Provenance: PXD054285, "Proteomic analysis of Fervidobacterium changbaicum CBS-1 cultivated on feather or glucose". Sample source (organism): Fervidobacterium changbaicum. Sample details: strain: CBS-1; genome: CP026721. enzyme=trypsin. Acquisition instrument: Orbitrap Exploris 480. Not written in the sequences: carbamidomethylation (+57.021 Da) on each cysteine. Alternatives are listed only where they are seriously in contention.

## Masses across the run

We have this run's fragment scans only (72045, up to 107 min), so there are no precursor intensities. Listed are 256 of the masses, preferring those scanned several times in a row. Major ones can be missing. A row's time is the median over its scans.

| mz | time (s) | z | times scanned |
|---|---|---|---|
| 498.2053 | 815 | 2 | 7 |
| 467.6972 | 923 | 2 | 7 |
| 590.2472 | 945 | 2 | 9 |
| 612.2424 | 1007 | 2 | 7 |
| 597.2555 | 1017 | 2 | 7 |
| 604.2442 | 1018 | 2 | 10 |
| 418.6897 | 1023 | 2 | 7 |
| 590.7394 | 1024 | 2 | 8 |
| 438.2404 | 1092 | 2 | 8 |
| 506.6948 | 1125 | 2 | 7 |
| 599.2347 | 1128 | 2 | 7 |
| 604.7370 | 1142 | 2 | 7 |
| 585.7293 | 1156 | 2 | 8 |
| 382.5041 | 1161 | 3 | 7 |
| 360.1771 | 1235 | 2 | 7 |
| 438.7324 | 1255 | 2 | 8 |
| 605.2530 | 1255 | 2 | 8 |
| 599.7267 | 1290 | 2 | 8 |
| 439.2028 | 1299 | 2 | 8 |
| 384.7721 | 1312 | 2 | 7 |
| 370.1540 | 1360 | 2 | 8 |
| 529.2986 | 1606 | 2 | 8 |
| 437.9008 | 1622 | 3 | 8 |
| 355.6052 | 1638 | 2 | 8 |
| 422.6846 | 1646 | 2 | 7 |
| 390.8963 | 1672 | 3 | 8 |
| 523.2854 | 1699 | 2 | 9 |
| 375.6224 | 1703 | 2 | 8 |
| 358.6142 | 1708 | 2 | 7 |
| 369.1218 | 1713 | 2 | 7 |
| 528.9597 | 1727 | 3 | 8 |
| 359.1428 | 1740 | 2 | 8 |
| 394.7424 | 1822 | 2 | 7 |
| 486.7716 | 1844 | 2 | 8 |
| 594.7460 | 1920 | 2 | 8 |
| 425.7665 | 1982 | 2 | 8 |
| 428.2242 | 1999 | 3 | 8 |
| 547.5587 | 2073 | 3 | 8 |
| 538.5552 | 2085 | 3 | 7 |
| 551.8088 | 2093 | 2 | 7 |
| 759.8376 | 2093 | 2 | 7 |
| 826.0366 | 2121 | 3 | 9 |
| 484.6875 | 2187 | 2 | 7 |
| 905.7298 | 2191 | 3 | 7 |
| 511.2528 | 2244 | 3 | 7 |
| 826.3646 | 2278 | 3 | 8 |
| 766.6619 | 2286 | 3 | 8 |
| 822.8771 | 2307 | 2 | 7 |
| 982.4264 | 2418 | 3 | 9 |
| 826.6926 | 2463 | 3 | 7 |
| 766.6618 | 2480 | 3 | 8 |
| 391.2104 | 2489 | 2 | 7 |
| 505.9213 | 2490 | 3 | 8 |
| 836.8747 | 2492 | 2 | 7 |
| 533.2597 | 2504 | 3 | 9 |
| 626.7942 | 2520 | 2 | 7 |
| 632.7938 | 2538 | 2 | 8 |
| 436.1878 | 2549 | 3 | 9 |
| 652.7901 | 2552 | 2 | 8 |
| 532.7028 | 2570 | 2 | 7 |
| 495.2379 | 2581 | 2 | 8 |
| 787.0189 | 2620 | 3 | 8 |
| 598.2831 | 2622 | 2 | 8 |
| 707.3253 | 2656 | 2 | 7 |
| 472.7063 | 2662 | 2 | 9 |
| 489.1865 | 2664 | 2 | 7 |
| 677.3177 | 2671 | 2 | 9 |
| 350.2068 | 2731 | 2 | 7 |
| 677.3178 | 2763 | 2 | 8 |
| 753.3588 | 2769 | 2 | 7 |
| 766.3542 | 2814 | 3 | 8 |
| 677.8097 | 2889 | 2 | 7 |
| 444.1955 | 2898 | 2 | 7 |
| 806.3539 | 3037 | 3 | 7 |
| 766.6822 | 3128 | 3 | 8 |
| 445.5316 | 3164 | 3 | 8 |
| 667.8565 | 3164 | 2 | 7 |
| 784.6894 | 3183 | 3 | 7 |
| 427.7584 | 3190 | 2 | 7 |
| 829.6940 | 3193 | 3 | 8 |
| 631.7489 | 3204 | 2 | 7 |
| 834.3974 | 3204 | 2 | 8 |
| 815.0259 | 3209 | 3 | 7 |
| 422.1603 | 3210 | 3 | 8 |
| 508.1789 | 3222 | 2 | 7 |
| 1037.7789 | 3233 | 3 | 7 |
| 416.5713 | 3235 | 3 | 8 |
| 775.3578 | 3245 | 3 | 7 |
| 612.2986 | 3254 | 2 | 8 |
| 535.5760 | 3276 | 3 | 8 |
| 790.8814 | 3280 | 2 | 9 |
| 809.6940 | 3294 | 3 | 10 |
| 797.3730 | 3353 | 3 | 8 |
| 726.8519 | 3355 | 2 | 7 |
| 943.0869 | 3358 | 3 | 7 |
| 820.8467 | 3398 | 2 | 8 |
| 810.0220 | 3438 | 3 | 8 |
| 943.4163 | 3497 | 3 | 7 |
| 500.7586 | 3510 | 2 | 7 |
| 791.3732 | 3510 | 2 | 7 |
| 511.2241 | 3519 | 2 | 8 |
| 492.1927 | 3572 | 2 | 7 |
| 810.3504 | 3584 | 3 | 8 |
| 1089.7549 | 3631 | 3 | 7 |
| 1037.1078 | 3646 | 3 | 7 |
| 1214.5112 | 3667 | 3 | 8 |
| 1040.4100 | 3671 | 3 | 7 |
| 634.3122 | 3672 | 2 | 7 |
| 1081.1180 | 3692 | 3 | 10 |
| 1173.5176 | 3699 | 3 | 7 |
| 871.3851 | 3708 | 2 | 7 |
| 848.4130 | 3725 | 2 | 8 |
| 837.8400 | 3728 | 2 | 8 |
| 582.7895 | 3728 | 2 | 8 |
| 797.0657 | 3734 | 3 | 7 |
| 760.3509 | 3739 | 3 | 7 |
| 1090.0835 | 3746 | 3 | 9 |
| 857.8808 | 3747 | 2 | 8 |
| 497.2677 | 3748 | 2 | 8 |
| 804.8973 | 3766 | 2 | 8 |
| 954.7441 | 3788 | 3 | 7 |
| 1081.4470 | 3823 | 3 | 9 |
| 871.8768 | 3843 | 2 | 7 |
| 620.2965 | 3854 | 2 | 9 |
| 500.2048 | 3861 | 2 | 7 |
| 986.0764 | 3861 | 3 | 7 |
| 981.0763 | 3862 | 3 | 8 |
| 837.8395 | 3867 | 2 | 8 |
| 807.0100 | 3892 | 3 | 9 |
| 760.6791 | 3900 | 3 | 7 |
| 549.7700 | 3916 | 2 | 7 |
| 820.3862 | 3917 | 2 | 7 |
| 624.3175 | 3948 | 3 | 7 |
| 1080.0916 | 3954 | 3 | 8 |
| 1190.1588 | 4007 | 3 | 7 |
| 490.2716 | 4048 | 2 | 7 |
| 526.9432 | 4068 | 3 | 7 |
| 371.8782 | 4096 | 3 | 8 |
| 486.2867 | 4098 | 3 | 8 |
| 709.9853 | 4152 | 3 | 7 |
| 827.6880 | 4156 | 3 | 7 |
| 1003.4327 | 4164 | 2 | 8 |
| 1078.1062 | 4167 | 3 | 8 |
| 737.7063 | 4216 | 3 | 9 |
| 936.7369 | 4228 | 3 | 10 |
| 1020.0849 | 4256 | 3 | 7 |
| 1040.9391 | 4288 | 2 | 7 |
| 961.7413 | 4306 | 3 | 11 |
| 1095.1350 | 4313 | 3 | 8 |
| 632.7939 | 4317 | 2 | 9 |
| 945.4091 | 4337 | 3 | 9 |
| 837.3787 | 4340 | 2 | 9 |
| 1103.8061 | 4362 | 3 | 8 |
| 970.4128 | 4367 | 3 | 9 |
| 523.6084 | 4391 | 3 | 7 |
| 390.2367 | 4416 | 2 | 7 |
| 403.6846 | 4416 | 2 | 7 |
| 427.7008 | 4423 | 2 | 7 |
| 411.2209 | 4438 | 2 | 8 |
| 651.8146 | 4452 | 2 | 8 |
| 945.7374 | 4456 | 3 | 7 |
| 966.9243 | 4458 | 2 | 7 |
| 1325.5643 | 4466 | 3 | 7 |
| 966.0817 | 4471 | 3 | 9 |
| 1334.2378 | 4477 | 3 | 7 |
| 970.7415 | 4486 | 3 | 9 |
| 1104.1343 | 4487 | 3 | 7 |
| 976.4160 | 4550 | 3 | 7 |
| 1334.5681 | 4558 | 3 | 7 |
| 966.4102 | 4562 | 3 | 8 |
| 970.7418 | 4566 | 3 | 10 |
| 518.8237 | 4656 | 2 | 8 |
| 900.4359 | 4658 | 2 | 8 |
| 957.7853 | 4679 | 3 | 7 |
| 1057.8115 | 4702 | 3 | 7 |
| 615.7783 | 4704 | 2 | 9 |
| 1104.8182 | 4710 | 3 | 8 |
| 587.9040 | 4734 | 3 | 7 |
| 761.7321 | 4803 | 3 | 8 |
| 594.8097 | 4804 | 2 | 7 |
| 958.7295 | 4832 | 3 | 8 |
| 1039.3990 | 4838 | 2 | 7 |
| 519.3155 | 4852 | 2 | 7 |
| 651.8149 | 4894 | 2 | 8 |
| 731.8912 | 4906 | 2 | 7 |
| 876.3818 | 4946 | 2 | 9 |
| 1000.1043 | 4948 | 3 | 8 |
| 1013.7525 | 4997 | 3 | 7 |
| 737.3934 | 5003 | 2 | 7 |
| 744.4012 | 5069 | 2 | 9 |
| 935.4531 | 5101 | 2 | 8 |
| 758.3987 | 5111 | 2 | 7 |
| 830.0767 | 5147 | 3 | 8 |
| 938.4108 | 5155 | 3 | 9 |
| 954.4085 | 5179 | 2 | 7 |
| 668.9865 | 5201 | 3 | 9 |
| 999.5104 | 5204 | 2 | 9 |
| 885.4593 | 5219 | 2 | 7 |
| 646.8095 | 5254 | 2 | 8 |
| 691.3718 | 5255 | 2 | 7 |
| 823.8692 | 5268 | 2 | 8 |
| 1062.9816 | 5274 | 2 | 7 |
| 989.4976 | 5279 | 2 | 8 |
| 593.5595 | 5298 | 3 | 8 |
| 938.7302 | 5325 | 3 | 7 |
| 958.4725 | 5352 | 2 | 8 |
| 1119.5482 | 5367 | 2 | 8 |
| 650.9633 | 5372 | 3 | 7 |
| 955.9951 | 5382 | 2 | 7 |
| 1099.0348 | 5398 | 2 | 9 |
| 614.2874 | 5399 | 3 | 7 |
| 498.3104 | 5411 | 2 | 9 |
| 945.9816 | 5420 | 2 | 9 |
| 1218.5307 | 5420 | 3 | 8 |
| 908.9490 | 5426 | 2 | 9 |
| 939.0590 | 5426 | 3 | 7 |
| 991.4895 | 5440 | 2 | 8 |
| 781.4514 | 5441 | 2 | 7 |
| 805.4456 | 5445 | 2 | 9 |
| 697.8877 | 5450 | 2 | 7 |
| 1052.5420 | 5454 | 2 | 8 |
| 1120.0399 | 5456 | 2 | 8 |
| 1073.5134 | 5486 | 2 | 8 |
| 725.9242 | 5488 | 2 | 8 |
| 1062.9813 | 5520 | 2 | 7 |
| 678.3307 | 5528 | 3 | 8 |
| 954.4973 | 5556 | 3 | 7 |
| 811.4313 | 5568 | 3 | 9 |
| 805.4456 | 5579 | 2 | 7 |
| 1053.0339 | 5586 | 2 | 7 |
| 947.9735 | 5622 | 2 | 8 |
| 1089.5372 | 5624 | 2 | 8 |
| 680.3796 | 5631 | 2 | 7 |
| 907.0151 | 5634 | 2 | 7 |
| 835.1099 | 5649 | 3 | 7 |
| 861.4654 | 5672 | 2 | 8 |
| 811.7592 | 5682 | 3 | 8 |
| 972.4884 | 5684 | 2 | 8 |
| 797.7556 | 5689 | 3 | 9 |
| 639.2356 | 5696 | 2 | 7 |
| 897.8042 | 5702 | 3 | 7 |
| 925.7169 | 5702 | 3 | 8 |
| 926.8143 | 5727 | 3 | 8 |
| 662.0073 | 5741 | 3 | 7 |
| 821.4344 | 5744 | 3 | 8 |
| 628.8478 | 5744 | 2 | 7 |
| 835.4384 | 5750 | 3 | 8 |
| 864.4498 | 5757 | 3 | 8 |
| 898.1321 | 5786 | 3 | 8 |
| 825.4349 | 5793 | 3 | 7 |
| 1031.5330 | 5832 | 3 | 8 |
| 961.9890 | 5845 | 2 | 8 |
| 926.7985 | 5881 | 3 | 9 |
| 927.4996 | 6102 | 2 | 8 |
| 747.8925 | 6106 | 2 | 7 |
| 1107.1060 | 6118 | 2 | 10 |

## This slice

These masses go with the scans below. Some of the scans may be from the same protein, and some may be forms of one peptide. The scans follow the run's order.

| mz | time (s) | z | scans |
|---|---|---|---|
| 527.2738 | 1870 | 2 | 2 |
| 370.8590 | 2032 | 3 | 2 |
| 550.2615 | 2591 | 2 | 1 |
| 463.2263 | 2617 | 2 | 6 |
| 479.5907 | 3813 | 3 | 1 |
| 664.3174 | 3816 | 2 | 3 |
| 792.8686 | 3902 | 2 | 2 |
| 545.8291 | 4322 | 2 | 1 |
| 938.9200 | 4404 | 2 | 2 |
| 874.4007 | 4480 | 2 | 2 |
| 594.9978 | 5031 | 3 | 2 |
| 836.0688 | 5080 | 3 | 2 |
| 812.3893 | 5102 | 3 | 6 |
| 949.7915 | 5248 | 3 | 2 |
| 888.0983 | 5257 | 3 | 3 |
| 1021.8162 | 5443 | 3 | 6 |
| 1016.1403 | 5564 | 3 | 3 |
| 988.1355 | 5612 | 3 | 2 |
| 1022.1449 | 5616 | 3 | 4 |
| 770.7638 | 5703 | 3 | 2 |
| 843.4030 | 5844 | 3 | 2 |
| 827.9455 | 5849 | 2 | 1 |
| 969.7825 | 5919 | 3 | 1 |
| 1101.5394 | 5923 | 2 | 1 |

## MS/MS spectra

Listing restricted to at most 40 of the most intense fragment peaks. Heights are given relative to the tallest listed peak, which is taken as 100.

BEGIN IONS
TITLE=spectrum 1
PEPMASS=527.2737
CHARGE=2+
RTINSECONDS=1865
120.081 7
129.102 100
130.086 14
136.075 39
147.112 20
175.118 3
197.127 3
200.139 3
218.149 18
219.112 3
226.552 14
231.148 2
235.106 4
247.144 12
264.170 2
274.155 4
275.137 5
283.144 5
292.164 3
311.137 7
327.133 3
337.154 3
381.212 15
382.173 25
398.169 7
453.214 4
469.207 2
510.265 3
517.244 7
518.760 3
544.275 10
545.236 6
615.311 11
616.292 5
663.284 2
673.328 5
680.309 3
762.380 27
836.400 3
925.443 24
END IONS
Fragment matches:
ion	m/z
imm. F	120.081
y1-18	129.102
y1-17	130.086
imm. Y	136.075
y1	147.112
y2-18	200.139
y2	218.149
int(FA)	219.112
int(AY)	235.106
a2	264.170
b2-18	274.155
b2-17	275.137
int(YF-28)	283.144
b2	292.164
int(YF)	311.137
int(YY)	327.133
y3	381.212
int(YFA)	382.173
int(AYY)	398.169
int(AYYA)	469.207
b4	510.265
precursor-17(2+)	518.760
y4	544.275
int(YFAY)	545.236
y5	615.311
b5	673.328
y6	762.380
b6	836.400
y7	925.443
First choice: KYFAYYAK [firm]
From: Peptidase S8 (CBS1_04240, A0ABX5QRB4)

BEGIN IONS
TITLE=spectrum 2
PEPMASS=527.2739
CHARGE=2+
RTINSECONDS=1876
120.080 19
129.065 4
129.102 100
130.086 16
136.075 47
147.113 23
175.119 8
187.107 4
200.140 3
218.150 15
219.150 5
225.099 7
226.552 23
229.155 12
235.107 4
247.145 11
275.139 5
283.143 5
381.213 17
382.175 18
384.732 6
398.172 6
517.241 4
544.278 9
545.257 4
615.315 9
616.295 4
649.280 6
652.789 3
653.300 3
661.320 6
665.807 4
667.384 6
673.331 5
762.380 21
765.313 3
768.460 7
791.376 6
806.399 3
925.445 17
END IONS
Same precursor as scan 1 and at about the same time. Shared peaks include that scan's b5, y1, y2, y3, y4, y5, y6 and y7.
Fragment matches:
ion	m/z
imm. F	120.080
y1-18	129.102
y1-17	130.086
imm. Y	136.075
y1	147.113
y2-18	200.140
y2	218.150
int(AY)	235.107
b2-17	275.139
y3	381.213
int(YFA)	382.175
int(AYY)	398.172
y4	544.278
y5	615.315
b5	673.331
y6	762.380
y7	925.445
First choice: KYFAYYAK [firm]
From: Peptidase S8 (CBS1_04240, A0ABX5QRB4)

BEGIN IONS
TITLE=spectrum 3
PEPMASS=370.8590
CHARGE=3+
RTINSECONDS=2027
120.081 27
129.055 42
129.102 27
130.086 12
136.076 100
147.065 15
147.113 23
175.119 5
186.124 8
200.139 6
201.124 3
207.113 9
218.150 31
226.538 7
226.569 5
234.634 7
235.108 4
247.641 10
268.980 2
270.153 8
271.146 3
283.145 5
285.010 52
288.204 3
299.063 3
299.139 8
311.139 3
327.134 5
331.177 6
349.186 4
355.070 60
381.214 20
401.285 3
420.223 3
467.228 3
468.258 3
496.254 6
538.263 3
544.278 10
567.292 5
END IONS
Relative to scan 2, this peptide measures about 57.02 Da heavier. The peaks in common include that scan's y1, y2, y3 and y4.
Fragment matches:
ion	m/z
imm. F	120.081
y1-18	129.102
y1-17	130.086
imm. Y	136.076
y1	147.113
b2	186.124
y2-18	200.139
y2-17	201.124
int(AY-28)	207.113
y2	218.150
int(AY)	235.108
int(YF-28)	283.145
int(YY-28)	299.139
int(YF)	311.139
int(YY)	327.134
b3-18	331.177
b3	349.186
y3	381.214
a4	468.258
b4	496.254
y4	544.278
b5	567.292
First choice: GKYFAYYAK [firm]
From: Peptidase S8 (CBS1_04240, A0ABX5QRB4)

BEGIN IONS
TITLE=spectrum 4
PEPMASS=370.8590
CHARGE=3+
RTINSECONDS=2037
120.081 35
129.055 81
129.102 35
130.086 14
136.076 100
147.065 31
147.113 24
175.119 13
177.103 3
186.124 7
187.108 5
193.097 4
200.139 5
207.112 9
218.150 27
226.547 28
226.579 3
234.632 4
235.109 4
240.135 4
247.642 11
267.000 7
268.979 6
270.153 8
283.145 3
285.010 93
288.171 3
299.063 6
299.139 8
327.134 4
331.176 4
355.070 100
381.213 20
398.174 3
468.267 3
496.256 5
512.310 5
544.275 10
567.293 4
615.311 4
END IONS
The same precursor as scan 3 and at about the same time. Recurring here: that scan's b2, b4, b5, y1, y2, y3 and y4.
Fragment matches:
ion	m/z
imm. F	120.081
y1-18	129.102
y1-17	130.086
imm. Y	136.076
y1	147.113
b2	186.124
y2-18	200.139
y2	218.150
b3-18	331.176
y3	381.213
int(AYY)	398.174
b4	496.256
y4	544.275
b5	567.293
y5	615.311
First choice: GKYFAYYAK [firm]
From: Peptidase S8 (CBS1_04240, A0ABX5QRB4)

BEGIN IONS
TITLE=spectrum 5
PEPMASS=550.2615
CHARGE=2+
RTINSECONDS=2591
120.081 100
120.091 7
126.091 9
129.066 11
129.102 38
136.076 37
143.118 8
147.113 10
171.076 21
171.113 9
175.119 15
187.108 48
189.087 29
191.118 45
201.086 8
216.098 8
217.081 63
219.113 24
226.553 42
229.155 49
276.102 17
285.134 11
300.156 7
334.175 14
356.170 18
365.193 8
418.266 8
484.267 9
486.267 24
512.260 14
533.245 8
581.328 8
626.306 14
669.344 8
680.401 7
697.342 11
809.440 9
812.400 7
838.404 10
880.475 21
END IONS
Fragment matches:
ion	m/z
imm. F	120.081
y2	187.108
a2	189.087
b2	217.081
y3	334.175
int(AHF)	356.170
int(GVAH)	365.193
y8	812.400
First choice: TDANGVAHFPA [tentative]
From: Peptidase S8 (CBS1_04240, A0ABX5QRB4), if the peptide is right

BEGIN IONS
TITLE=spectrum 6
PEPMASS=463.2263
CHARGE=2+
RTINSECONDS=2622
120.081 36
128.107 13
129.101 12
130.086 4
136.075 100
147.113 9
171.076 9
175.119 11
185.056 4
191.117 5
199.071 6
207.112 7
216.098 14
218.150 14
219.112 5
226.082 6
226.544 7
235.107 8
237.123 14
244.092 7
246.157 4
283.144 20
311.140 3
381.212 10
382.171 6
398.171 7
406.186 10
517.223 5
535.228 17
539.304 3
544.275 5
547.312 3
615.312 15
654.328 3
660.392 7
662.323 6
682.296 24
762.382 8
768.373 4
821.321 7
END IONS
Relative to scan 1, the neutral mass is about 128.09 Da lighter. The peaks in common include scan 1's y1, y2, y3, y4, y5 and y6. Moved by the same mass: that scan's b4 to 382.171 (b3 here).
Fragment matches:
ion	m/z
imm. F	120.081
y1-18	129.101
y1-17	130.086
imm. Y	136.075
y1	147.113
int(FA-28)	191.117
int(AY-28)	207.112
y2	218.150
int(FA)	219.112
int(AY)	235.107
a2	283.144
b2	311.140
y3	381.212
b3	382.171
int(AYY)	398.171
y4	544.275
y5	615.312
y6	762.382
First choice: YFAYYAK [firm]
From: Peptidase S8 (CBS1_04240, A0ABX5QRB4)

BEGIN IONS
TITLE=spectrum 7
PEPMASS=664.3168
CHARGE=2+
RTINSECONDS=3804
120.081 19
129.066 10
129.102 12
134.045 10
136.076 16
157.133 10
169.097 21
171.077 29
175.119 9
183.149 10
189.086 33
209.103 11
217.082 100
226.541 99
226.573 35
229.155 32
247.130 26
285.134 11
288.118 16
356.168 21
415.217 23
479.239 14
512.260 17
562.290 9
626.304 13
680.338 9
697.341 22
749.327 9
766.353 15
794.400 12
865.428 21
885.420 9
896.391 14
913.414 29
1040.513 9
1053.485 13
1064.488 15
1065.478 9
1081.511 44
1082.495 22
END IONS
Fragment matches:
ion	m/z
imm. F	120.081
y1	134.045
int(PA)	169.097
a2	189.086
int(AH)	209.103
b2	217.082
y2	247.130
int(HF)	285.134
b3	288.118
int(AHF)	356.168
y4	415.217
y5	562.290
b8-17	749.327
b8	766.353
a9	885.420
b9-17	896.391
b9	913.414
y10	1040.513
b11-17	1064.488
b11	1081.511
First choice: TDANGVAHFPAID [firm]
From: Peptidase S8 (CBS1_04240, A0ABX5QRB4)

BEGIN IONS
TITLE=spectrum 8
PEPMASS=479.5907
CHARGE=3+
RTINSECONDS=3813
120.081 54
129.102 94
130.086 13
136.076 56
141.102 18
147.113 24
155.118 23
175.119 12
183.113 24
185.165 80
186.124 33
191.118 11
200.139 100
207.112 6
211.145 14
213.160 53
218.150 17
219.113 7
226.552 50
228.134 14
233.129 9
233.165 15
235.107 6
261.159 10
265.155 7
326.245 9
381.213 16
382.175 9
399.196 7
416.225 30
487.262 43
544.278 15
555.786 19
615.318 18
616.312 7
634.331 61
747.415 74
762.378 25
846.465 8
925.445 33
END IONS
Against scan 3, the neutral mass is about 326.20 Da heavier. Recurring here: that scan's y1, y2, y3 and y4.
Fragment matches:
ion	m/z
imm. F	120.081
y1-18	129.102
y1-17	130.086
imm. Y	136.076
y1	147.113
a2	200.139
y2	218.150
b2	228.134
y3	381.213
int(YFA)	382.175
y4	544.278
y9(2+)	555.786
y5	615.318
y6	762.378
y7	925.445
First choice: NIVGKYFAYYAK [firm]
From: Peptidase S8 (CBS1_04240, A0ABX5QRB4)

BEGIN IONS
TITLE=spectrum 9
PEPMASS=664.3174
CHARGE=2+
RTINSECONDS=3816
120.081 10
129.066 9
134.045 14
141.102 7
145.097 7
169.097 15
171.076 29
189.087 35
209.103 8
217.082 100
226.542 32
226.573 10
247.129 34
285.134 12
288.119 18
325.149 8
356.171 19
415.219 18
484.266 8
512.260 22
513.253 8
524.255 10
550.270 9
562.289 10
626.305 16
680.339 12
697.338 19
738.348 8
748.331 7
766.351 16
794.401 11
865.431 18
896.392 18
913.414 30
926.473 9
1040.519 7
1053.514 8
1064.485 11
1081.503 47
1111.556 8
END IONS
Same precursor as scan 7 and at about the same time. Recurring here: scan 7's b8, b9, b11, y1, y2, y4, y5 and y10.
Fragment matches:
ion	m/z
imm. F	120.081
y1	134.045
int(PA-28)	141.102
int(PA)	169.097
a2	189.087
int(AH)	209.103
b2	217.082
y2	247.129
int(HF)	285.134
b3	288.119
int(AHF)	356.171
y4	415.219
y5	562.289
a8	738.348
b8-18	748.331
b8	766.351
b9-17	896.392
b9	913.414
y9	926.473
y10	1040.519
a11	1053.514
b11-17	1064.485
b11	1081.503
y11	1111.556
First choice: TDANGVAHFPAID [firm]
From: Peptidase S8 (CBS1_04240, A0ABX5QRB4)

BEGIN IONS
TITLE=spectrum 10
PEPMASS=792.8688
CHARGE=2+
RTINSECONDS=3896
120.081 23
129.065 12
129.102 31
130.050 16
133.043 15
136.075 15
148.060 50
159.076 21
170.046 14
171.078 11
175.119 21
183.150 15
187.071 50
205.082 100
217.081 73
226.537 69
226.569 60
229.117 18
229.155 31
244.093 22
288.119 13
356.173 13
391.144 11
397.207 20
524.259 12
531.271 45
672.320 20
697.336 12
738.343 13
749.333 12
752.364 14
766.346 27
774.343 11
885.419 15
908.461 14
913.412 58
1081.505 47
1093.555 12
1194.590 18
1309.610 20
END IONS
Compared with scan 9, the neutral mass is about 257.10 Da heavier. The peaks in common include scan 9's b2, b3, b8, b9 and b11. Moved by the same mass: scan 9's y1 to 391.144 (y4 here), y4 to 672.320 (y7 here).
Fragment matches:
ion	m/z
imm. F	120.081
int(AG)	129.065
y1-18	130.050
y1	148.060
y2-18	187.071
y2	205.082
b2	217.081
int(ID)	229.117
int(DAG)	244.093
b3	288.119
int(AHF)	356.173
y4	391.144
int(PAID)	397.207
y7	672.320
b8	766.346
a9	885.419
b9	913.412
b11	1081.505
b12	1194.590
b13	1309.610
First choice: TDANGVAHFPAIDAGE [firm]
From: Peptidase S8 (CBS1_04240, A0ABX5QRB4)

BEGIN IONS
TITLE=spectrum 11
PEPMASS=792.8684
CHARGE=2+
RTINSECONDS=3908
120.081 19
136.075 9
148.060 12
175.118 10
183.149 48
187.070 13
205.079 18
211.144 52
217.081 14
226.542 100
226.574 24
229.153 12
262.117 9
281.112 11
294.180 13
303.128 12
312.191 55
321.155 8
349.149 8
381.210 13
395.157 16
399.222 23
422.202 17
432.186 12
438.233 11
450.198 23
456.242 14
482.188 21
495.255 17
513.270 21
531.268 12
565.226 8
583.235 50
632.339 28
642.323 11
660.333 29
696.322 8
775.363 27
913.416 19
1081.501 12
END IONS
The same precursor as scan 10 and at about the same time. The peaks in common include that scan's b2, b9, b11, y1 and y2.
Fragment matches:
ion	m/z
imm. F	120.081
y1	148.060
y2-18	187.070
y2	205.079
b2	217.081
b9	913.416
b11	1081.501
First choice: TDANGVAHFPAIDAGE [good]
From: Peptidase S8 (CBS1_04240, A0ABX5QRB4)

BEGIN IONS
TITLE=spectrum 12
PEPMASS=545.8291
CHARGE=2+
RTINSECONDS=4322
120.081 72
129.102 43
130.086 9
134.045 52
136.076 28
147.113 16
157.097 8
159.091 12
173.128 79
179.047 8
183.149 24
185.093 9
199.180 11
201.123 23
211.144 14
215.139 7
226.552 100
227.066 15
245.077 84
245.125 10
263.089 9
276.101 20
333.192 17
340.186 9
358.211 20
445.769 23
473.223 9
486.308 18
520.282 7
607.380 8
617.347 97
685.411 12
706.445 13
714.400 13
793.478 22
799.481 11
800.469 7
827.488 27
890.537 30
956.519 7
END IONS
Fragment matches:
ion	m/z
imm. F	120.081
y1-18	129.102
y1-17	130.086
y1	147.113
a2	173.128
b2	201.123
y8(2+)	445.769
y5	607.380
y6	706.445
y7	793.478
y8	890.537
First choice: TVPSVFVTLK [firm]
From: Peptidase S8 (CBS1_04240, A0ABX5QRB4)

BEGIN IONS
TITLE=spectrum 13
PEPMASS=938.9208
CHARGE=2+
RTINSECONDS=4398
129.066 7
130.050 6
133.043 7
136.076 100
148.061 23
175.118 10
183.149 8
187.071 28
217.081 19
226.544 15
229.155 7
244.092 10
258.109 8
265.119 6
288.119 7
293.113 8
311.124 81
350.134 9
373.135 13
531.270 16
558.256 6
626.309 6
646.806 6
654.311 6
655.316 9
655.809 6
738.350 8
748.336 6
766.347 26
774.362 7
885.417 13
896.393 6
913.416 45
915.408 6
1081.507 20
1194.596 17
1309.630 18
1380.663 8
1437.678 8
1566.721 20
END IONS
Relative to scan 10, this peptide measures about 292.10 Da heavier. Recurring here: scan 10's b2, b3, b8, b9, b11, b12, b13 and y1.
Fragment matches:
ion	m/z
int(AG)	129.066
y1-18	130.050
imm. Y	136.076
y1	148.061
int(DA)	187.071
b2	217.081
int(DAG)	244.092
int(AGE)	258.109
b3	288.119
y2-18	293.113
y2	311.124
int(GEY)	350.134
int(DAGE)	373.135
b6	558.256
b13-17(2+)	646.806
b13(2+)	655.316
y14(2+)	738.350
b8-18	748.336
b8	766.347
a9	885.417
b9-17	896.393
b9	913.416
b11	1081.507
b12	1194.596
b13	1309.630
b14	1380.663
b15	1437.678
b16	1566.721
First choice: TDANGVAHFPAIDAGEYE [firm]
From: Peptidase S8 (CBS1_04240, A0ABX5QRB4)

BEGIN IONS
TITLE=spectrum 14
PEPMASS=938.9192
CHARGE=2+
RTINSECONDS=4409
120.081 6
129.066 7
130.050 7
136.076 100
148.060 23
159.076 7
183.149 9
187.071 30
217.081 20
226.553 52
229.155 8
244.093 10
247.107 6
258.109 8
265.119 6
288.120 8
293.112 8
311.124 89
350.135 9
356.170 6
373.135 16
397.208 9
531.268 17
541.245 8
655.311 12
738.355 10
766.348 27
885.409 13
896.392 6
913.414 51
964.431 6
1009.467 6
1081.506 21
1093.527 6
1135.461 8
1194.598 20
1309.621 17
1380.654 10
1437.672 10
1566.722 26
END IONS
The same precursor as scan 13 and at about the same time. The peaks in common include scan 13's b13, b13(2+), b14, b15, b16, y1, y2 and y14(2+).
Fragment matches:
ion	m/z
imm. F	120.081
int(AG)	129.066
y1-18	130.050
imm. Y	136.076
y1	148.060
int(DA-28)	159.076
int(DA)	187.071
b2	217.081
int(DAG)	244.093
int(AGE)	258.109
b3	288.120
y2-18	293.112
y2	311.124
int(GEY)	350.135
int(AHF)	356.170
int(DAGE)	373.135
int(PAID)	397.208
b13(2+)	655.311
y14(2+)	738.355
b8	766.348
b9-17	896.392
b9	913.414
y9	964.431
b11	1081.506
b12	1194.598
b13	1309.621
b14	1380.654
b15	1437.672
b16	1566.722
First choice: TDANGVAHFPAIDAGEYE [firm]
From: Peptidase S8 (CBS1_04240, A0ABX5QRB4)

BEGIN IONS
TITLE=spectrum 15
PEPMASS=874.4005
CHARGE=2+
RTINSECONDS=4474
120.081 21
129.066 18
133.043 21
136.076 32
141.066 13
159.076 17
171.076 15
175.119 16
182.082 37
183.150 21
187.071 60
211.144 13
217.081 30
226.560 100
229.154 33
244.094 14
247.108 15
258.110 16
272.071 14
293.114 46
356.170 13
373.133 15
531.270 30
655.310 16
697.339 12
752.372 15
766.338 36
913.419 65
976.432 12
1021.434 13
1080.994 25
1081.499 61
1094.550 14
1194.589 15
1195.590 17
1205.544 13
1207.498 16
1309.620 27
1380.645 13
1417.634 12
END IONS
Against scan 14, the neutral mass is about 129.04 Da lighter. The peaks in common include scan 14's b2, b8, b9, b11, b12, b13, b13(2+) and b14. Moved by the same mass: scan 14's y2 to 182.082 (y1 here).
Fragment matches:
ion	m/z
imm. F	120.081
int(AG)	129.066
imm. Y	136.076
int(DA-28)	159.076
y1	182.082
int(DA)	187.071
b2	217.081
int(DAG)	244.094
int(AGE)	258.110
y2-18	293.114
int(AHF)	356.170
int(DAGE)	373.133
b13(2+)	655.310
b8	766.338
b9	913.419
b11	1081.499
b12	1194.589
b12 M+1	1195.590
b13	1309.620
b14	1380.645
First choice: TDANGVAHFPAIDAGEY [firm]
From: Peptidase S8 (CBS1_04240, A0ABX5QRB4)

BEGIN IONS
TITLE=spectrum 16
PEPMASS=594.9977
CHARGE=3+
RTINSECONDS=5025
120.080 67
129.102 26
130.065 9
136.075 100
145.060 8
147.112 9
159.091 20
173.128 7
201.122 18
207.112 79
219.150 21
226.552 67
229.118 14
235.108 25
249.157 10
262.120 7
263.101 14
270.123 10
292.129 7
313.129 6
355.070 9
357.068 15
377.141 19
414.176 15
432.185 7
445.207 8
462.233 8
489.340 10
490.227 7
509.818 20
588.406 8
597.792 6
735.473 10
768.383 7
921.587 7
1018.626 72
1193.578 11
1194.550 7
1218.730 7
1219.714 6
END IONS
Fragment matches:
ion	m/z
imm. F	120.080
y1-18	129.102
imm. Y	136.075
int(GS)	145.060
y1	147.112
imm. W	159.091
int(TV-28)	173.128
int(TV)	201.122
a2	207.112
b2	235.108
b3	292.129
int(GSWT)	432.185
y4	489.340
y9(2+)	509.818
y5	588.406
y6	735.473
y9	1018.626
y11	1218.730
First choice: AYGSWTVPSVFVTLKK [firm]
From: Peptidase S8 (CBS1_04240, A0ABX5QRB4)

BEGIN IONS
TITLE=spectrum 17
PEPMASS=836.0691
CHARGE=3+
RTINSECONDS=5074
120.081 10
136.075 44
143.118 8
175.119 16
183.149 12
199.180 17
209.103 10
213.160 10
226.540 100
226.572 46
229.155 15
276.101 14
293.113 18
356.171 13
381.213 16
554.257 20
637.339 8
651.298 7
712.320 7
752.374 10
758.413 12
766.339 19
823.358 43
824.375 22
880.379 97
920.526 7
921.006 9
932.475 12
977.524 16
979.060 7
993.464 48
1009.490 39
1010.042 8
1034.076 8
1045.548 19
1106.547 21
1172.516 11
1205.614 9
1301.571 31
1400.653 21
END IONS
Fragment matches:
ion	m/z
imm. F	120.081
imm. Y	136.075
y1	175.119
b2	209.103
int(VI)	213.160
int(EY)	293.113
b3	356.171
y4	554.257
b6	637.339
b12(2+)	651.298
b7	752.374
y6	766.339
y7	823.358
y8	880.379
y9	993.464
y10	1106.547
y11	1205.614
b12	1301.571
b13	1400.653
First choice: AHFPAIDAGEYEVIIGGPDSYER [firm]
From: Peptidase S8 (CBS1_04240, A0ABX5QRB4)

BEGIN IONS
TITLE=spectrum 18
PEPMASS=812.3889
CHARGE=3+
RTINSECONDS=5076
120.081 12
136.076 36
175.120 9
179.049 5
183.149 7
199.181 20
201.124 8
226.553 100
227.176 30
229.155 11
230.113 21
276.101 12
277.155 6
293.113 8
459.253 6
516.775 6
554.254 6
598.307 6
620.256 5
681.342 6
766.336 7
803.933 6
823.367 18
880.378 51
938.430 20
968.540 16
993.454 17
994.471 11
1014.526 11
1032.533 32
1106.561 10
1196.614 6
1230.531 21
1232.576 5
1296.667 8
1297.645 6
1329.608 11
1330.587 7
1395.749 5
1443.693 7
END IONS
Compared with scan 17, the neutral mass is about 71.04 Da lighter. The peaks in common include that scan's y1, y4, y6, y7, y8, y9 and y10. Shifted by that mass: scan 17's b7 to 681.342 (b6 here), b12 to 1230.531 (b11 here), b13 to 1329.608 (b12 here).
Fragment matches:
ion	m/z
imm. F	120.081
imm. Y	136.076
y1	175.120
y4	554.254
b6	681.342
y6	766.336
y7	823.367
y8	880.378
b9	938.430
y9	993.454
y10	1106.561
b11	1230.531
b12	1329.608
First choice: HFPAIDAGEYEVIIGGPDSYER [good]
From: Peptidase S8 (CBS1_04240, A0ABX5QRB4)

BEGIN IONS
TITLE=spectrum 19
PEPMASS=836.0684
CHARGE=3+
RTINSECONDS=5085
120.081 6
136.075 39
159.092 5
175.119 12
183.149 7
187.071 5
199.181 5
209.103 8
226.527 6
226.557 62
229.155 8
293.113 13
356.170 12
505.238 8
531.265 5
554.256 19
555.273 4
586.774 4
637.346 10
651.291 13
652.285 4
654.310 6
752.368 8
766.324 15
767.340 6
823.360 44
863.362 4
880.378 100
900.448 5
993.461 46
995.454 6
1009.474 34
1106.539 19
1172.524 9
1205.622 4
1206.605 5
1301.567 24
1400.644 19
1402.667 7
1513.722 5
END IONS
Same precursor as scan 17 and at about the same time. Recurring here: that scan's y1, y4, y6, y7, y8, y9, y10 and y11.
Fragment matches:
ion	m/z
imm. F	120.081
imm. Y	136.075
y1	175.119
int(DA)	187.071
b2	209.103
int(EY)	293.113
b3	356.170
b10(2+)	505.238
y4	554.256
b11(2+)	586.774
b6	637.346
b12(2+)	651.291
b7	752.368
y6	766.324
y7	823.360
y8-17	863.362
y8	880.378
y9	993.461
b10	1009.474
y10	1106.539
b11	1172.524
y11	1205.622
b12	1301.567
b13	1400.644
b14	1513.722
First choice: AHFPAIDAGEYEVIIGGPDSYER [firm]
From: Peptidase S8 (CBS1_04240, A0ABX5QRB4)

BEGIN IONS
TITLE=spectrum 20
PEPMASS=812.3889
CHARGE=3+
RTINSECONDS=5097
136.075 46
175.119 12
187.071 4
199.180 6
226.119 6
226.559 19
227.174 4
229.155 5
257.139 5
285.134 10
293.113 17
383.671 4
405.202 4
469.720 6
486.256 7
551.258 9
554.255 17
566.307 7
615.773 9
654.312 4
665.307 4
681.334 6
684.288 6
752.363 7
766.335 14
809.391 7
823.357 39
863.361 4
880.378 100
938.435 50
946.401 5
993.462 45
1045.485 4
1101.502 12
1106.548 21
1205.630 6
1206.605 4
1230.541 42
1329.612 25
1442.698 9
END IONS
The same precursor as scan 18 and at about the same time. Shared peaks include scan 18's b12, y1, y4, y6, y7, y8, y9 and y10.
Fragment matches:
ion	m/z
imm. Y	136.075
y1	175.119
int(DA)	187.071
int(II-28)	199.180
int(II)	227.174
a2	257.139
b2	285.134
int(EY)	293.113
y6(2+)	383.671
b8(2+)	405.202
b9(2+)	469.720
b10(2+)	551.258
y4	554.255
b5	566.307
b11(2+)	615.773
b12(2+)	665.307
b6	681.334
b7	752.363
y6	766.335
b8	809.391
y7	823.357
y8-17	863.361
y8	880.378
b9	938.435
y9	993.462
b10	1101.502
y10	1106.548
b11	1230.541
b12	1329.612
b13	1442.698
First choice: HFPAIDAGEYEVIIGGPDSYER [firm]
From: Peptidase S8 (CBS1_04240, A0ABX5QRB4)

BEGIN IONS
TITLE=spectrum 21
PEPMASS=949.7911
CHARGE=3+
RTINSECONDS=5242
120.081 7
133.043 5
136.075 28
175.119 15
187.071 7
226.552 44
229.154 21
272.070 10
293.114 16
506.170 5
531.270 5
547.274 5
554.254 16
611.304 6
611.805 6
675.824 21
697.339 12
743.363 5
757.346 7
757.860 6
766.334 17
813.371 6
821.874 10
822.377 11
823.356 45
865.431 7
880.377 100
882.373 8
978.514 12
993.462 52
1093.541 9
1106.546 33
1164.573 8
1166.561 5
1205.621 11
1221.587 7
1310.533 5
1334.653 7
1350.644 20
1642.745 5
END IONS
Relative to scan 17, this peptide measures about 341.17 Da heavier. Shared peaks include that scan's y1, y4, y6, y7, y8, y9, y10 and y11. Moved by the same mass, divided by the ion's charge: scan 17's b3 to 697.339 (b7 here), b6 to 978.514 (b10 here), b7 to 1093.541 (b11 here), b12 to 1642.745 (b16 here), b12(2+) to 821.874 (b16(2+) here).
Fragment matches:
ion	m/z
imm. F	120.081
imm. Y	136.075
y1	175.119
int(DA)	187.071
int(EY)	293.114
b11(2+)	547.274
y4	554.254
b13(2+)	611.304
b13(2+) M+1	611.805
b14(2+)	675.824
b7	697.339
y6	766.334
b16-17(2+)	813.371
b16(2+)	821.874
b16(2+) M+1	822.377
y7	823.356
b9	865.431
y8	880.377
b10	978.514
y9	993.462
b11	1093.541
y10	1106.546
b12	1164.573
y11	1205.621
b13	1221.587
y12	1334.653
b14	1350.644
b16	1642.745
First choice: ANGVAHFPAIDAGEYEVIIGGPDSYER [firm]
From: Peptidase S8 (CBS1_04240, A0ABX5QRB4)

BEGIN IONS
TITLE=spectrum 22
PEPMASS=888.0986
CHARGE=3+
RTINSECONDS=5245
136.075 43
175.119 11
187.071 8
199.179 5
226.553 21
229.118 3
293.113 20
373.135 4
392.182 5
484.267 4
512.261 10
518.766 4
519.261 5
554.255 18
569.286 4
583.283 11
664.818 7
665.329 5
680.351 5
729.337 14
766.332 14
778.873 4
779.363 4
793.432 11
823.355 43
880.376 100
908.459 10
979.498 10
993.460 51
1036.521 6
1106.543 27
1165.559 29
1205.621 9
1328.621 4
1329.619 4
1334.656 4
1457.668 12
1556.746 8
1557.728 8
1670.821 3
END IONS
Relative to scan 17, the neutral mass is about 156.09 Da heavier. Recurring here: scan 17's y1, y4, y6, y7, y8, y9, y10 and y11. Shifted by that mass, divided by the ion's charge: scan 17's b3 to 512.261 (b5 here), b6 to 793.432 (b8 here), b7 to 908.459 (b9 here), b12 to 1457.668 (b14 here), b12(2+) to 729.337 (b14(2+) here).
Fragment matches:
ion	m/z
imm. Y	136.075
y1	175.119
int(DA)	187.071
int(ID)	229.118
int(EY)	293.113
int(DAGE)	373.135
int(YEV)	392.182
a5	484.267
b5	512.261
b11(2+)	518.766
y4	554.255
b12(2+)	583.283
b13(2+)	664.818
b7	680.351
b14(2+)	729.337
y6	766.332
b15(2+)	778.873
b8	793.432
y7	823.355
y8	880.376
b9	908.459
b10	979.498
y9	993.460
b11	1036.521
y10	1106.543
b12	1165.559
y11	1205.621
b13	1328.621
b13 M+1	1329.619
y12	1334.656
b14	1457.668
b15	1556.746
First choice: GVAHFPAIDAGEYEVIIGGPDSYER [firm]
From: Peptidase S8 (CBS1_04240, A0ABX5QRB4)

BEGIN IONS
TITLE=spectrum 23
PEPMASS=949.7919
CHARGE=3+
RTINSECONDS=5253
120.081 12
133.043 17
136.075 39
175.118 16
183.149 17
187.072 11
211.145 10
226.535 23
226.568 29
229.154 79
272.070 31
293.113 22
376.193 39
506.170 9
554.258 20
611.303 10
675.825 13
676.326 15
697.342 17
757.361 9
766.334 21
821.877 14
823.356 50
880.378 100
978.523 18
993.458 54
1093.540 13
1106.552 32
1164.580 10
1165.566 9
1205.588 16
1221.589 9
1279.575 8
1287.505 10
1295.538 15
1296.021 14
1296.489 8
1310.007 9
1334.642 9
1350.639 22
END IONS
The same precursor as scan 21 and at about the same time. The peaks in common include that scan's y1, y4, y6, y7, y8, y9, y10 and y12.
Fragment matches:
ion	m/z
imm. F	120.081
imm. Y	136.075
y1	175.118
int(DA)	187.072
int(EY)	293.113
y4	554.258
b13(2+)	611.303
b14(2+)	675.825
b14(2+) M+1	676.326
b7	697.342
b15(2+)	757.361
y6	766.334
b16(2+)	821.877
y7	823.356
y8	880.378
b10	978.523
y9	993.458
b11	1093.540
y10	1106.552
b12	1164.580
b13	1221.589
y12	1334.642
b14	1350.639
First choice: ANGVAHFPAIDAGEYEVIIGGPDSYER [firm]
From: Peptidase S8 (CBS1_04240, A0ABX5QRB4)

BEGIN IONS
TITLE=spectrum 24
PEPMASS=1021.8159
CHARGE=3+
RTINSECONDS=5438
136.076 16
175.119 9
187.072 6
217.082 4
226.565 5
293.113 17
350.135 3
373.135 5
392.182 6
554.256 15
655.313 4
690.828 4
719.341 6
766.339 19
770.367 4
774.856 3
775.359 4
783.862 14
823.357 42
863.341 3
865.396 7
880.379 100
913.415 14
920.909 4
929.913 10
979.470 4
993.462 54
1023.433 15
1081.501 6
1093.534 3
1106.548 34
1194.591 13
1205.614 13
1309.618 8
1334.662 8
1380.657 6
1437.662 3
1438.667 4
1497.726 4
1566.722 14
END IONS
Relative to scan 23, this peptide measures about 216.07 Da heavier. Recurring here: that scan's y1, y4, y7, y8, y9, y10 and y12. Shifted by that mass: that scan's b7 to 913.415 (b9 here), b10 to 1194.591 (b12 here), b11 to 1309.618 (b13 here), b12 to 1380.657 (b14 here), b13 to 1437.662 (b15 here).
Fragment matches:
ion	m/z
imm. Y	136.076
y1	175.119
int(DA)	187.072
b2	217.082
int(EY)	293.113
int(GEY)	350.135
int(DAGE)	373.135
int(YEV)	392.182
y4	554.256
b13(2+)	655.313
b14(2+)	690.828
b15(2+)	719.341
b8	766.339
b16-18(2+)	774.856
b16-18(2+) M+1	775.359
b16(2+)	783.862
y7	823.357
b17(2+)	865.396
y8	880.379
b9	913.415
b18-18(2+)	920.909
b18(2+)	929.913
y9	993.462
b11	1081.501
y10	1106.548
b12	1194.591
y11	1205.614
b13	1309.618
y12	1334.662
b14	1380.657
b15	1437.662
b15 M+1	1438.667
y13	1497.726
b16	1566.722
First choice: TDANGVAHFPAIDAGEYEVIIGGPDSYER [firm]
From: Peptidase S8 (CBS1_04240, A0ABX5QRB4)

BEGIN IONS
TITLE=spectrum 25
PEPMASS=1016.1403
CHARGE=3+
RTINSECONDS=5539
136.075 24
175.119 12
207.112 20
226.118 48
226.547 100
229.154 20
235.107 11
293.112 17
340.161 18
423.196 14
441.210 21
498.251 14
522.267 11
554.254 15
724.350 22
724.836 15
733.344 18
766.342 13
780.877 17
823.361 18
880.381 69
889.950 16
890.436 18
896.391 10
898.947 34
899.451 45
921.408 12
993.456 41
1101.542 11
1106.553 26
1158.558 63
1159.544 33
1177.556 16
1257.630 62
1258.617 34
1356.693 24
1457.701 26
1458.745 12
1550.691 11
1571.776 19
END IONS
Fragment matches:
ion	m/z
imm. Y	136.075
y1	175.119
y4	554.254
y6	766.342
y7	823.361
y8	880.381
b9	896.391
b18(2+)	921.408
b10	993.456
y10	1106.553
b12-18	1159.544
b12	1177.556
First choice: TDAN(-nh3)GVAHFPAIDAGEYEVIIGGPDSYER [speculative]
From: Peptidase S8 (CBS1_04240, A0ABX5QRB4), if the peptide is right

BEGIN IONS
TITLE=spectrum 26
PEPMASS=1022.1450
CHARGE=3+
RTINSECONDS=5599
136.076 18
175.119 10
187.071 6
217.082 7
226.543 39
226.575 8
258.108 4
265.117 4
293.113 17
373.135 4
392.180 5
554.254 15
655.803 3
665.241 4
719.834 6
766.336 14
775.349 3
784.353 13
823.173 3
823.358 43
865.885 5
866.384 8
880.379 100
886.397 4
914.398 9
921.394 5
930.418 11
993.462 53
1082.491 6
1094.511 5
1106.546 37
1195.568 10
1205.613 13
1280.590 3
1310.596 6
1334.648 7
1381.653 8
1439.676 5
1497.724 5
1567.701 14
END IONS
Against scan 24, this peptide measures about 0.99 Da heavier. Shared peaks include scan 24's y4, y7, y8, y9, y10, y11, y12 and y13. Moved by the same mass, divided by the ion's charge: scan 24's b9 to 914.398, b11 to 1082.491, b12 to 1195.568, b13 to 1310.596, b13(2+) to 655.803.
Fragment matches:
ion	m/z
imm. Y	136.076
y1	175.119
int(DA)	187.071
b2	217.082
int(AGE)	258.108
int(EY-28)	265.117
int(EY)	293.113
int(DAGE)	373.135
int(YEV)	392.180
y4	554.254
b13(2+)	655.803
b15(2+)	719.834
y6	766.336
b16-18(2+)	775.349
b16(2+)	784.353
y7	823.358
b17(2+)	865.885
b17(2+) M+1	866.384
y8	880.379
b9	914.398
b18-18(2+)	921.394
y9	993.462
b11	1082.491
y10	1106.546
b12	1195.568
y11	1205.613
b13	1310.596
y12	1334.648
y13	1497.724
b16	1567.701
First choice: TDAN(deam)GVAHFPAIDAGEYEVIIGGPDSYER [good]
From: Peptidase S8 (CBS1_04240, A0ABX5QRB4)

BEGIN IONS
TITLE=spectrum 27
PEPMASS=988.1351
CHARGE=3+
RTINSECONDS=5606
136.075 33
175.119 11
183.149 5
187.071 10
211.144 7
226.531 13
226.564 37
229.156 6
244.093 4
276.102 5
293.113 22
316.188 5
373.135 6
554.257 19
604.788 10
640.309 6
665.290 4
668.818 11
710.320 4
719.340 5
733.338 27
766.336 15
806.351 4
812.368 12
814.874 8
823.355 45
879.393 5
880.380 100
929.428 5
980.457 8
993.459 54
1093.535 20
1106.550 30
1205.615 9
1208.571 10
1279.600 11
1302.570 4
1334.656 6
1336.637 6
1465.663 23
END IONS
Against scan 24, this peptide measures about 101.04 Da lighter. The peaks in common include that scan's y1, y4, y7, y8, y9, y10, y11 and y12. Shifted by that mass, divided by the ion's charge: scan 24's b9 to 812.368 (b8 here), b11 to 980.457 (b10 here), b12 to 1093.535 (b11 here), b13 to 1208.571 (b12 here), b13(2+) to 604.788 (b12(2+) here).
Fragment matches:
ion	m/z
imm. Y	136.075
y1	175.119
b2	187.071
int(DAG)	244.093
int(EY)	293.113
int(DAGE)	373.135
y4	554.257
b12(2+)	604.788
b13(2+)	640.309
b14(2+)	668.818
b15(2+)	733.338
y6	766.336
b16-17(2+)	806.351
b8	812.368
b16(2+)	814.874
y7	823.355
b17(2+)	879.393
y8	880.380
b10	980.457
y9	993.459
b11	1093.535
y10	1106.550
y11	1205.615
b12	1208.571
b13	1279.600
y12	1334.656
b14	1336.637
b15	1465.663
First choice: DANGVAHFPAIDAGEYEVIIGGPDSYER [firm]
From: Peptidase S8 (CBS1_04240, A0ABX5QRB4)

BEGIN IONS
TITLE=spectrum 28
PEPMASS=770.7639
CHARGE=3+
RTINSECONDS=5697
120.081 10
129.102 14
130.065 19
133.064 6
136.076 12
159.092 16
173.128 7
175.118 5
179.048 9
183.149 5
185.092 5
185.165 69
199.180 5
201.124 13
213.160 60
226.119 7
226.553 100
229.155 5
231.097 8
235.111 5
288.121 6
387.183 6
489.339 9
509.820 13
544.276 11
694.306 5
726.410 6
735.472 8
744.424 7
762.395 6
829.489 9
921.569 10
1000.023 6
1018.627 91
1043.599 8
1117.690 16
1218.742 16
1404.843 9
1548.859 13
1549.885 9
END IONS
Relative to scan 16, this peptide measures about 527.30 Da heavier. Recurring here: scan 16's y4, y6, y9, y9(2+) and y11. Moved by the same mass: scan 16's b2 to 762.395 (b7 here).
Fragment matches:
ion	m/z
imm. F	120.081
y1-18	129.102
imm. Y	136.076
imm. W	159.092
int(VT-28)	173.128
int(PS)	185.092
a2	185.165
int(VT)	201.124
b2	213.160
int(VTDA)	387.183
y4	489.339
y9(2+)	509.820
y6	735.472
b7	762.395
y8	921.569
y18(2+)	1000.023
y9	1018.627
y10	1117.690
y11	1218.742
y12	1404.843
y14	1548.859
First choice: IVVTDAYGSWTVPSVFVTLKK [firm]
From: Peptidase S8 (CBS1_04240, A0ABX5QRB4)

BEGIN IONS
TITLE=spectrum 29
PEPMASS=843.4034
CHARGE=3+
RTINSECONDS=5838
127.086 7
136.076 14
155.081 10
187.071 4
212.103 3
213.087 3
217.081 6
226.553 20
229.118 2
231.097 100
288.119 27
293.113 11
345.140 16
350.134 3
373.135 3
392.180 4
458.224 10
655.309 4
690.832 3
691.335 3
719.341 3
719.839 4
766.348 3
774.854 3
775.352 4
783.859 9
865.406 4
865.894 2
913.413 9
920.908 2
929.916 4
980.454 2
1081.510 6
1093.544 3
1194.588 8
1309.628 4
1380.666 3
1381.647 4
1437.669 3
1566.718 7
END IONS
Compared with scan 24, this peptide measures about 535.24 Da lighter. Shared peaks include that scan's b13(2+), b14, b14(2+), b15, b15(2+), b16, b16(2+) and b18(2+). Moved by the same mass: scan 24's y8 to 345.140 (y4 here), y9 to 458.224 (y5 here).
Fragment matches:
ion	m/z
int(GP-28)	127.086
imm. Y	136.076
int(GP)	155.081
int(DA)	187.071
int(GGP)	212.103
y2-18	213.087
b2	217.081
int(ID)	229.118
y2	231.097
b3	288.119
int(EY)	293.113
y4	345.140
int(GEY)	350.134
int(DAGE)	373.135
int(YEV)	392.180
y5	458.224
b13(2+)	655.309
b14(2+)	690.832
b14(2+) M+1	691.335
b15(2+)	719.341
b15(2+) M+1	719.839
b8	766.348
b16-18(2+)	774.854
b16-17(2+)	775.352
b16(2+)	783.859
b9	913.413
b18-18(2+)	920.908
b18(2+)	929.916
b11	1081.510
b12	1194.588
b13	1309.628
b14	1380.666
b15	1437.669
b16	1566.718
First choice: TDANGVAHFPAIDAGEYEVIIGGPD [firm]
From: Peptidase S8 (CBS1_04240, A0ABX5QRB4)

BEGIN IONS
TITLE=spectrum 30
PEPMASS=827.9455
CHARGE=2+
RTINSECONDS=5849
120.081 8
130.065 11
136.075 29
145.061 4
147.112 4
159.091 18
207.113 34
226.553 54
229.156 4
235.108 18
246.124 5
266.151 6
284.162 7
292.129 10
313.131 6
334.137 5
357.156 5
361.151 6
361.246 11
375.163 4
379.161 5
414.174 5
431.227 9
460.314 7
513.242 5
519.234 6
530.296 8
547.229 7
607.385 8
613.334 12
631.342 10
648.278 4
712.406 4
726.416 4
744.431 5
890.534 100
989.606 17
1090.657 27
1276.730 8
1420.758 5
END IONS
Compared with scan 16, this peptide measures about 128.09 Da lighter. Shared peaks include scan 16's b2, b3 and y1. Shifted by that mass: that scan's y4 to 361.246 (y3 here), y5 to 460.314 (y4 here), y6 to 607.385 (y5 here), y9 to 890.534 (y8 here), y11 to 1090.657 (y10 here).
Fragment matches:
ion	m/z
imm. F	120.081
imm. Y	136.075
int(GS)	145.061
y1	147.112
imm. W	159.091
a2	207.113
b2	235.108
int(VPS-18)	266.151
int(VPS)	284.162
b3	292.129
b4-18	361.151
y3	361.246
b4	379.161
int(PSVF)	431.227
y4	460.314
int(PSVFV)	530.296
b5-18	547.229
y5	607.385
int(PSVFVT)	631.342
b6-18	648.278
y8	890.534
y9	989.606
y10	1090.657
y11	1276.730
First choice: AYGSWTVPSVFVTLK [firm]
From: Peptidase S8 (CBS1_04240, A0ABX5QRB4)

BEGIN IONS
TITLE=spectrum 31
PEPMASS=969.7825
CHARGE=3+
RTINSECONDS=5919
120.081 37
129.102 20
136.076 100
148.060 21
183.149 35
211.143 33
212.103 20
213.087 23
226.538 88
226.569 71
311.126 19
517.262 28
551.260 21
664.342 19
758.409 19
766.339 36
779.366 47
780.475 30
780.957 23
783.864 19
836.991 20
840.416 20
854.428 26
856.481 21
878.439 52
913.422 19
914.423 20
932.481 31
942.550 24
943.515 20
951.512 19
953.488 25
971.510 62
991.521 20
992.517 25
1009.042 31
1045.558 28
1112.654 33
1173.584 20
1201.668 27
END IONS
Relative to scan 24, this peptide measures about 156.10 Da lighter. Recurring here: that scan's b8, b9 and b16(2+).
Fragment matches:
ion	m/z
imm. F	120.081
imm. Y	136.076
y1	148.060
int(GGP)	212.103
y2	311.126
b8	766.339
b16(2+)	783.864
b9	913.422
b9 M+1	914.423
First choice: TDANGVAHFPAIDAGEYEVIIGGPDSYE [tentative]
From: Peptidase S8 (CBS1_04240, A0ABX5QRB4), if the peptide is right

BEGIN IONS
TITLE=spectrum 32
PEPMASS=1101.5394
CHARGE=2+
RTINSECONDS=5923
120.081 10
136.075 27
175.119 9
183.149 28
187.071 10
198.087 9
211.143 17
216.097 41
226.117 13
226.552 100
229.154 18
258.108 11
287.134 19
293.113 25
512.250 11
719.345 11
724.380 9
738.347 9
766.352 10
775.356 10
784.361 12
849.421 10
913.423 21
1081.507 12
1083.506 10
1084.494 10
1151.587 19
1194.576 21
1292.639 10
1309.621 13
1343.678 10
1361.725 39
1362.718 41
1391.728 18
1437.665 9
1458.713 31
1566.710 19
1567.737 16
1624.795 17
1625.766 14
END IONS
Compared with scan 13, this peptide measures about 325.24 Da heavier. The peaks in common include scan 13's b8, b9, b11, b12, b13, b15 and b16.
Fragment matches:
ion	m/z
imm. F	120.081
imm. Y	136.075
int(AGE)	258.108
b15(2+)	719.345
b8	766.352
b16-17(2+)	775.356
b9	913.423
b11	1081.507
b12	1194.576
b13	1309.621
b15	1437.665
b16	1566.710
First choice: TDANGVAHFPAIDAGEYEVII [good]
From: Peptidase S8 (CBS1_04240, A0ABX5QRB4)

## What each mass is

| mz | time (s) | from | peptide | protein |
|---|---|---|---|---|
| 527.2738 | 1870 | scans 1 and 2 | KYFAYYAK | Peptidase S8 (A0ABX5QRB4) |
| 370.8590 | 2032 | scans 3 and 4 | GKYFAYYAK | Peptidase S8 (A0ABX5QRB4) |
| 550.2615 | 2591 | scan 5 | TDANGVAHFPA (uncertain) | Peptidase S8 (A0ABX5QRB4), if the peptide is right |
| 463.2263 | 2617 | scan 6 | YFAYYAK | Peptidase S8 (A0ABX5QRB4) |
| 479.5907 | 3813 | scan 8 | NIVGKYFAYYAK | Peptidase S8 (A0ABX5QRB4) |
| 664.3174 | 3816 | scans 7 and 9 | TDANGVAHFPAID | Peptidase S8 (A0ABX5QRB4) |
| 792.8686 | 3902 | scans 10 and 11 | TDANGVAHFPAIDAGE | Peptidase S8 (A0ABX5QRB4) |
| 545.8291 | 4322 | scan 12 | TVPSVFVTLK | Peptidase S8 (A0ABX5QRB4) |
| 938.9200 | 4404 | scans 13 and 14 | TDANGVAHFPAIDAGEYE | Peptidase S8 (A0ABX5QRB4) |
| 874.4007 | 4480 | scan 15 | TDANGVAHFPAIDAGEY | Peptidase S8 (A0ABX5QRB4) |
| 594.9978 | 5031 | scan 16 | AYGSWTVPSVFVTLKK | Peptidase S8 (A0ABX5QRB4) |
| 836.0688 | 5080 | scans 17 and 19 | AHFPAIDAGEYEVIIGGPDSYER | Peptidase S8 (A0ABX5QRB4) |
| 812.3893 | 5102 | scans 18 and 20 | HFPAIDAGEYEVIIGGPDSYER | Peptidase S8 (A0ABX5QRB4) |
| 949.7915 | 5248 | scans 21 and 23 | ANGVAHFPAIDAGEYEVIIGGPDSYER | Peptidase S8 (A0ABX5QRB4) |
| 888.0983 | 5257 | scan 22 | GVAHFPAIDAGEYEVIIGGPDSYER | Peptidase S8 (A0ABX5QRB4) |
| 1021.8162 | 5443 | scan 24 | TDANGVAHFPAIDAGEYEVIIGGPDSYER | Peptidase S8 (A0ABX5QRB4) |
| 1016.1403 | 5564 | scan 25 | TDAN(-nh3)GVAHFPAIDAGEYEVIIGGPDSYER (only a guess) | Peptidase S8 (A0ABX5QRB4), if the peptide is right |
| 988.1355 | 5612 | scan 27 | DANGVAHFPAIDAGEYEVIIGGPDSYER | Peptidase S8 (A0ABX5QRB4) |
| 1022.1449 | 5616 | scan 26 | TDAN(deam)GVAHFPAIDAGEYEVIIGGPDSYER | Peptidase S8 (A0ABX5QRB4) |
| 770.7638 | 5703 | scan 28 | IVVTDAYGSWTVPSVFVTLKK | Peptidase S8 (A0ABX5QRB4) |
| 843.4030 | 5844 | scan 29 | TDANGVAHFPAIDAGEYEVIIGGPD | Peptidase S8 (A0ABX5QRB4) |
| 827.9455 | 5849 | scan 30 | AYGSWTVPSVFVTLK | Peptidase S8 (A0ABX5QRB4) |
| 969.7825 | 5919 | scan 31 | TDANGVAHFPAIDAGEYEVIIGGPDSYE (uncertain) | Peptidase S8 (A0ABX5QRB4), if the peptide is right |
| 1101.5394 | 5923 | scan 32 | TDANGVAHFPAIDAGEYEVII | Peptidase S8 (A0ABX5QRB4) |

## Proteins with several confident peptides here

- Scans 1, 2, 3, 4, 6, 7, 8, 9, 10, 11, 12, 13, 14, 15, 16, 17, 18, 19, 20, 21, 22, 23, 24, 26, 27, 28, 29, 30 and 32: 20 peptides of Peptidase S8 (CBS1_04240, A0ABX5QRB4). These scans cover residues 473-534 of its 686 residues. Scans 5, 25 and 31 may belong here too.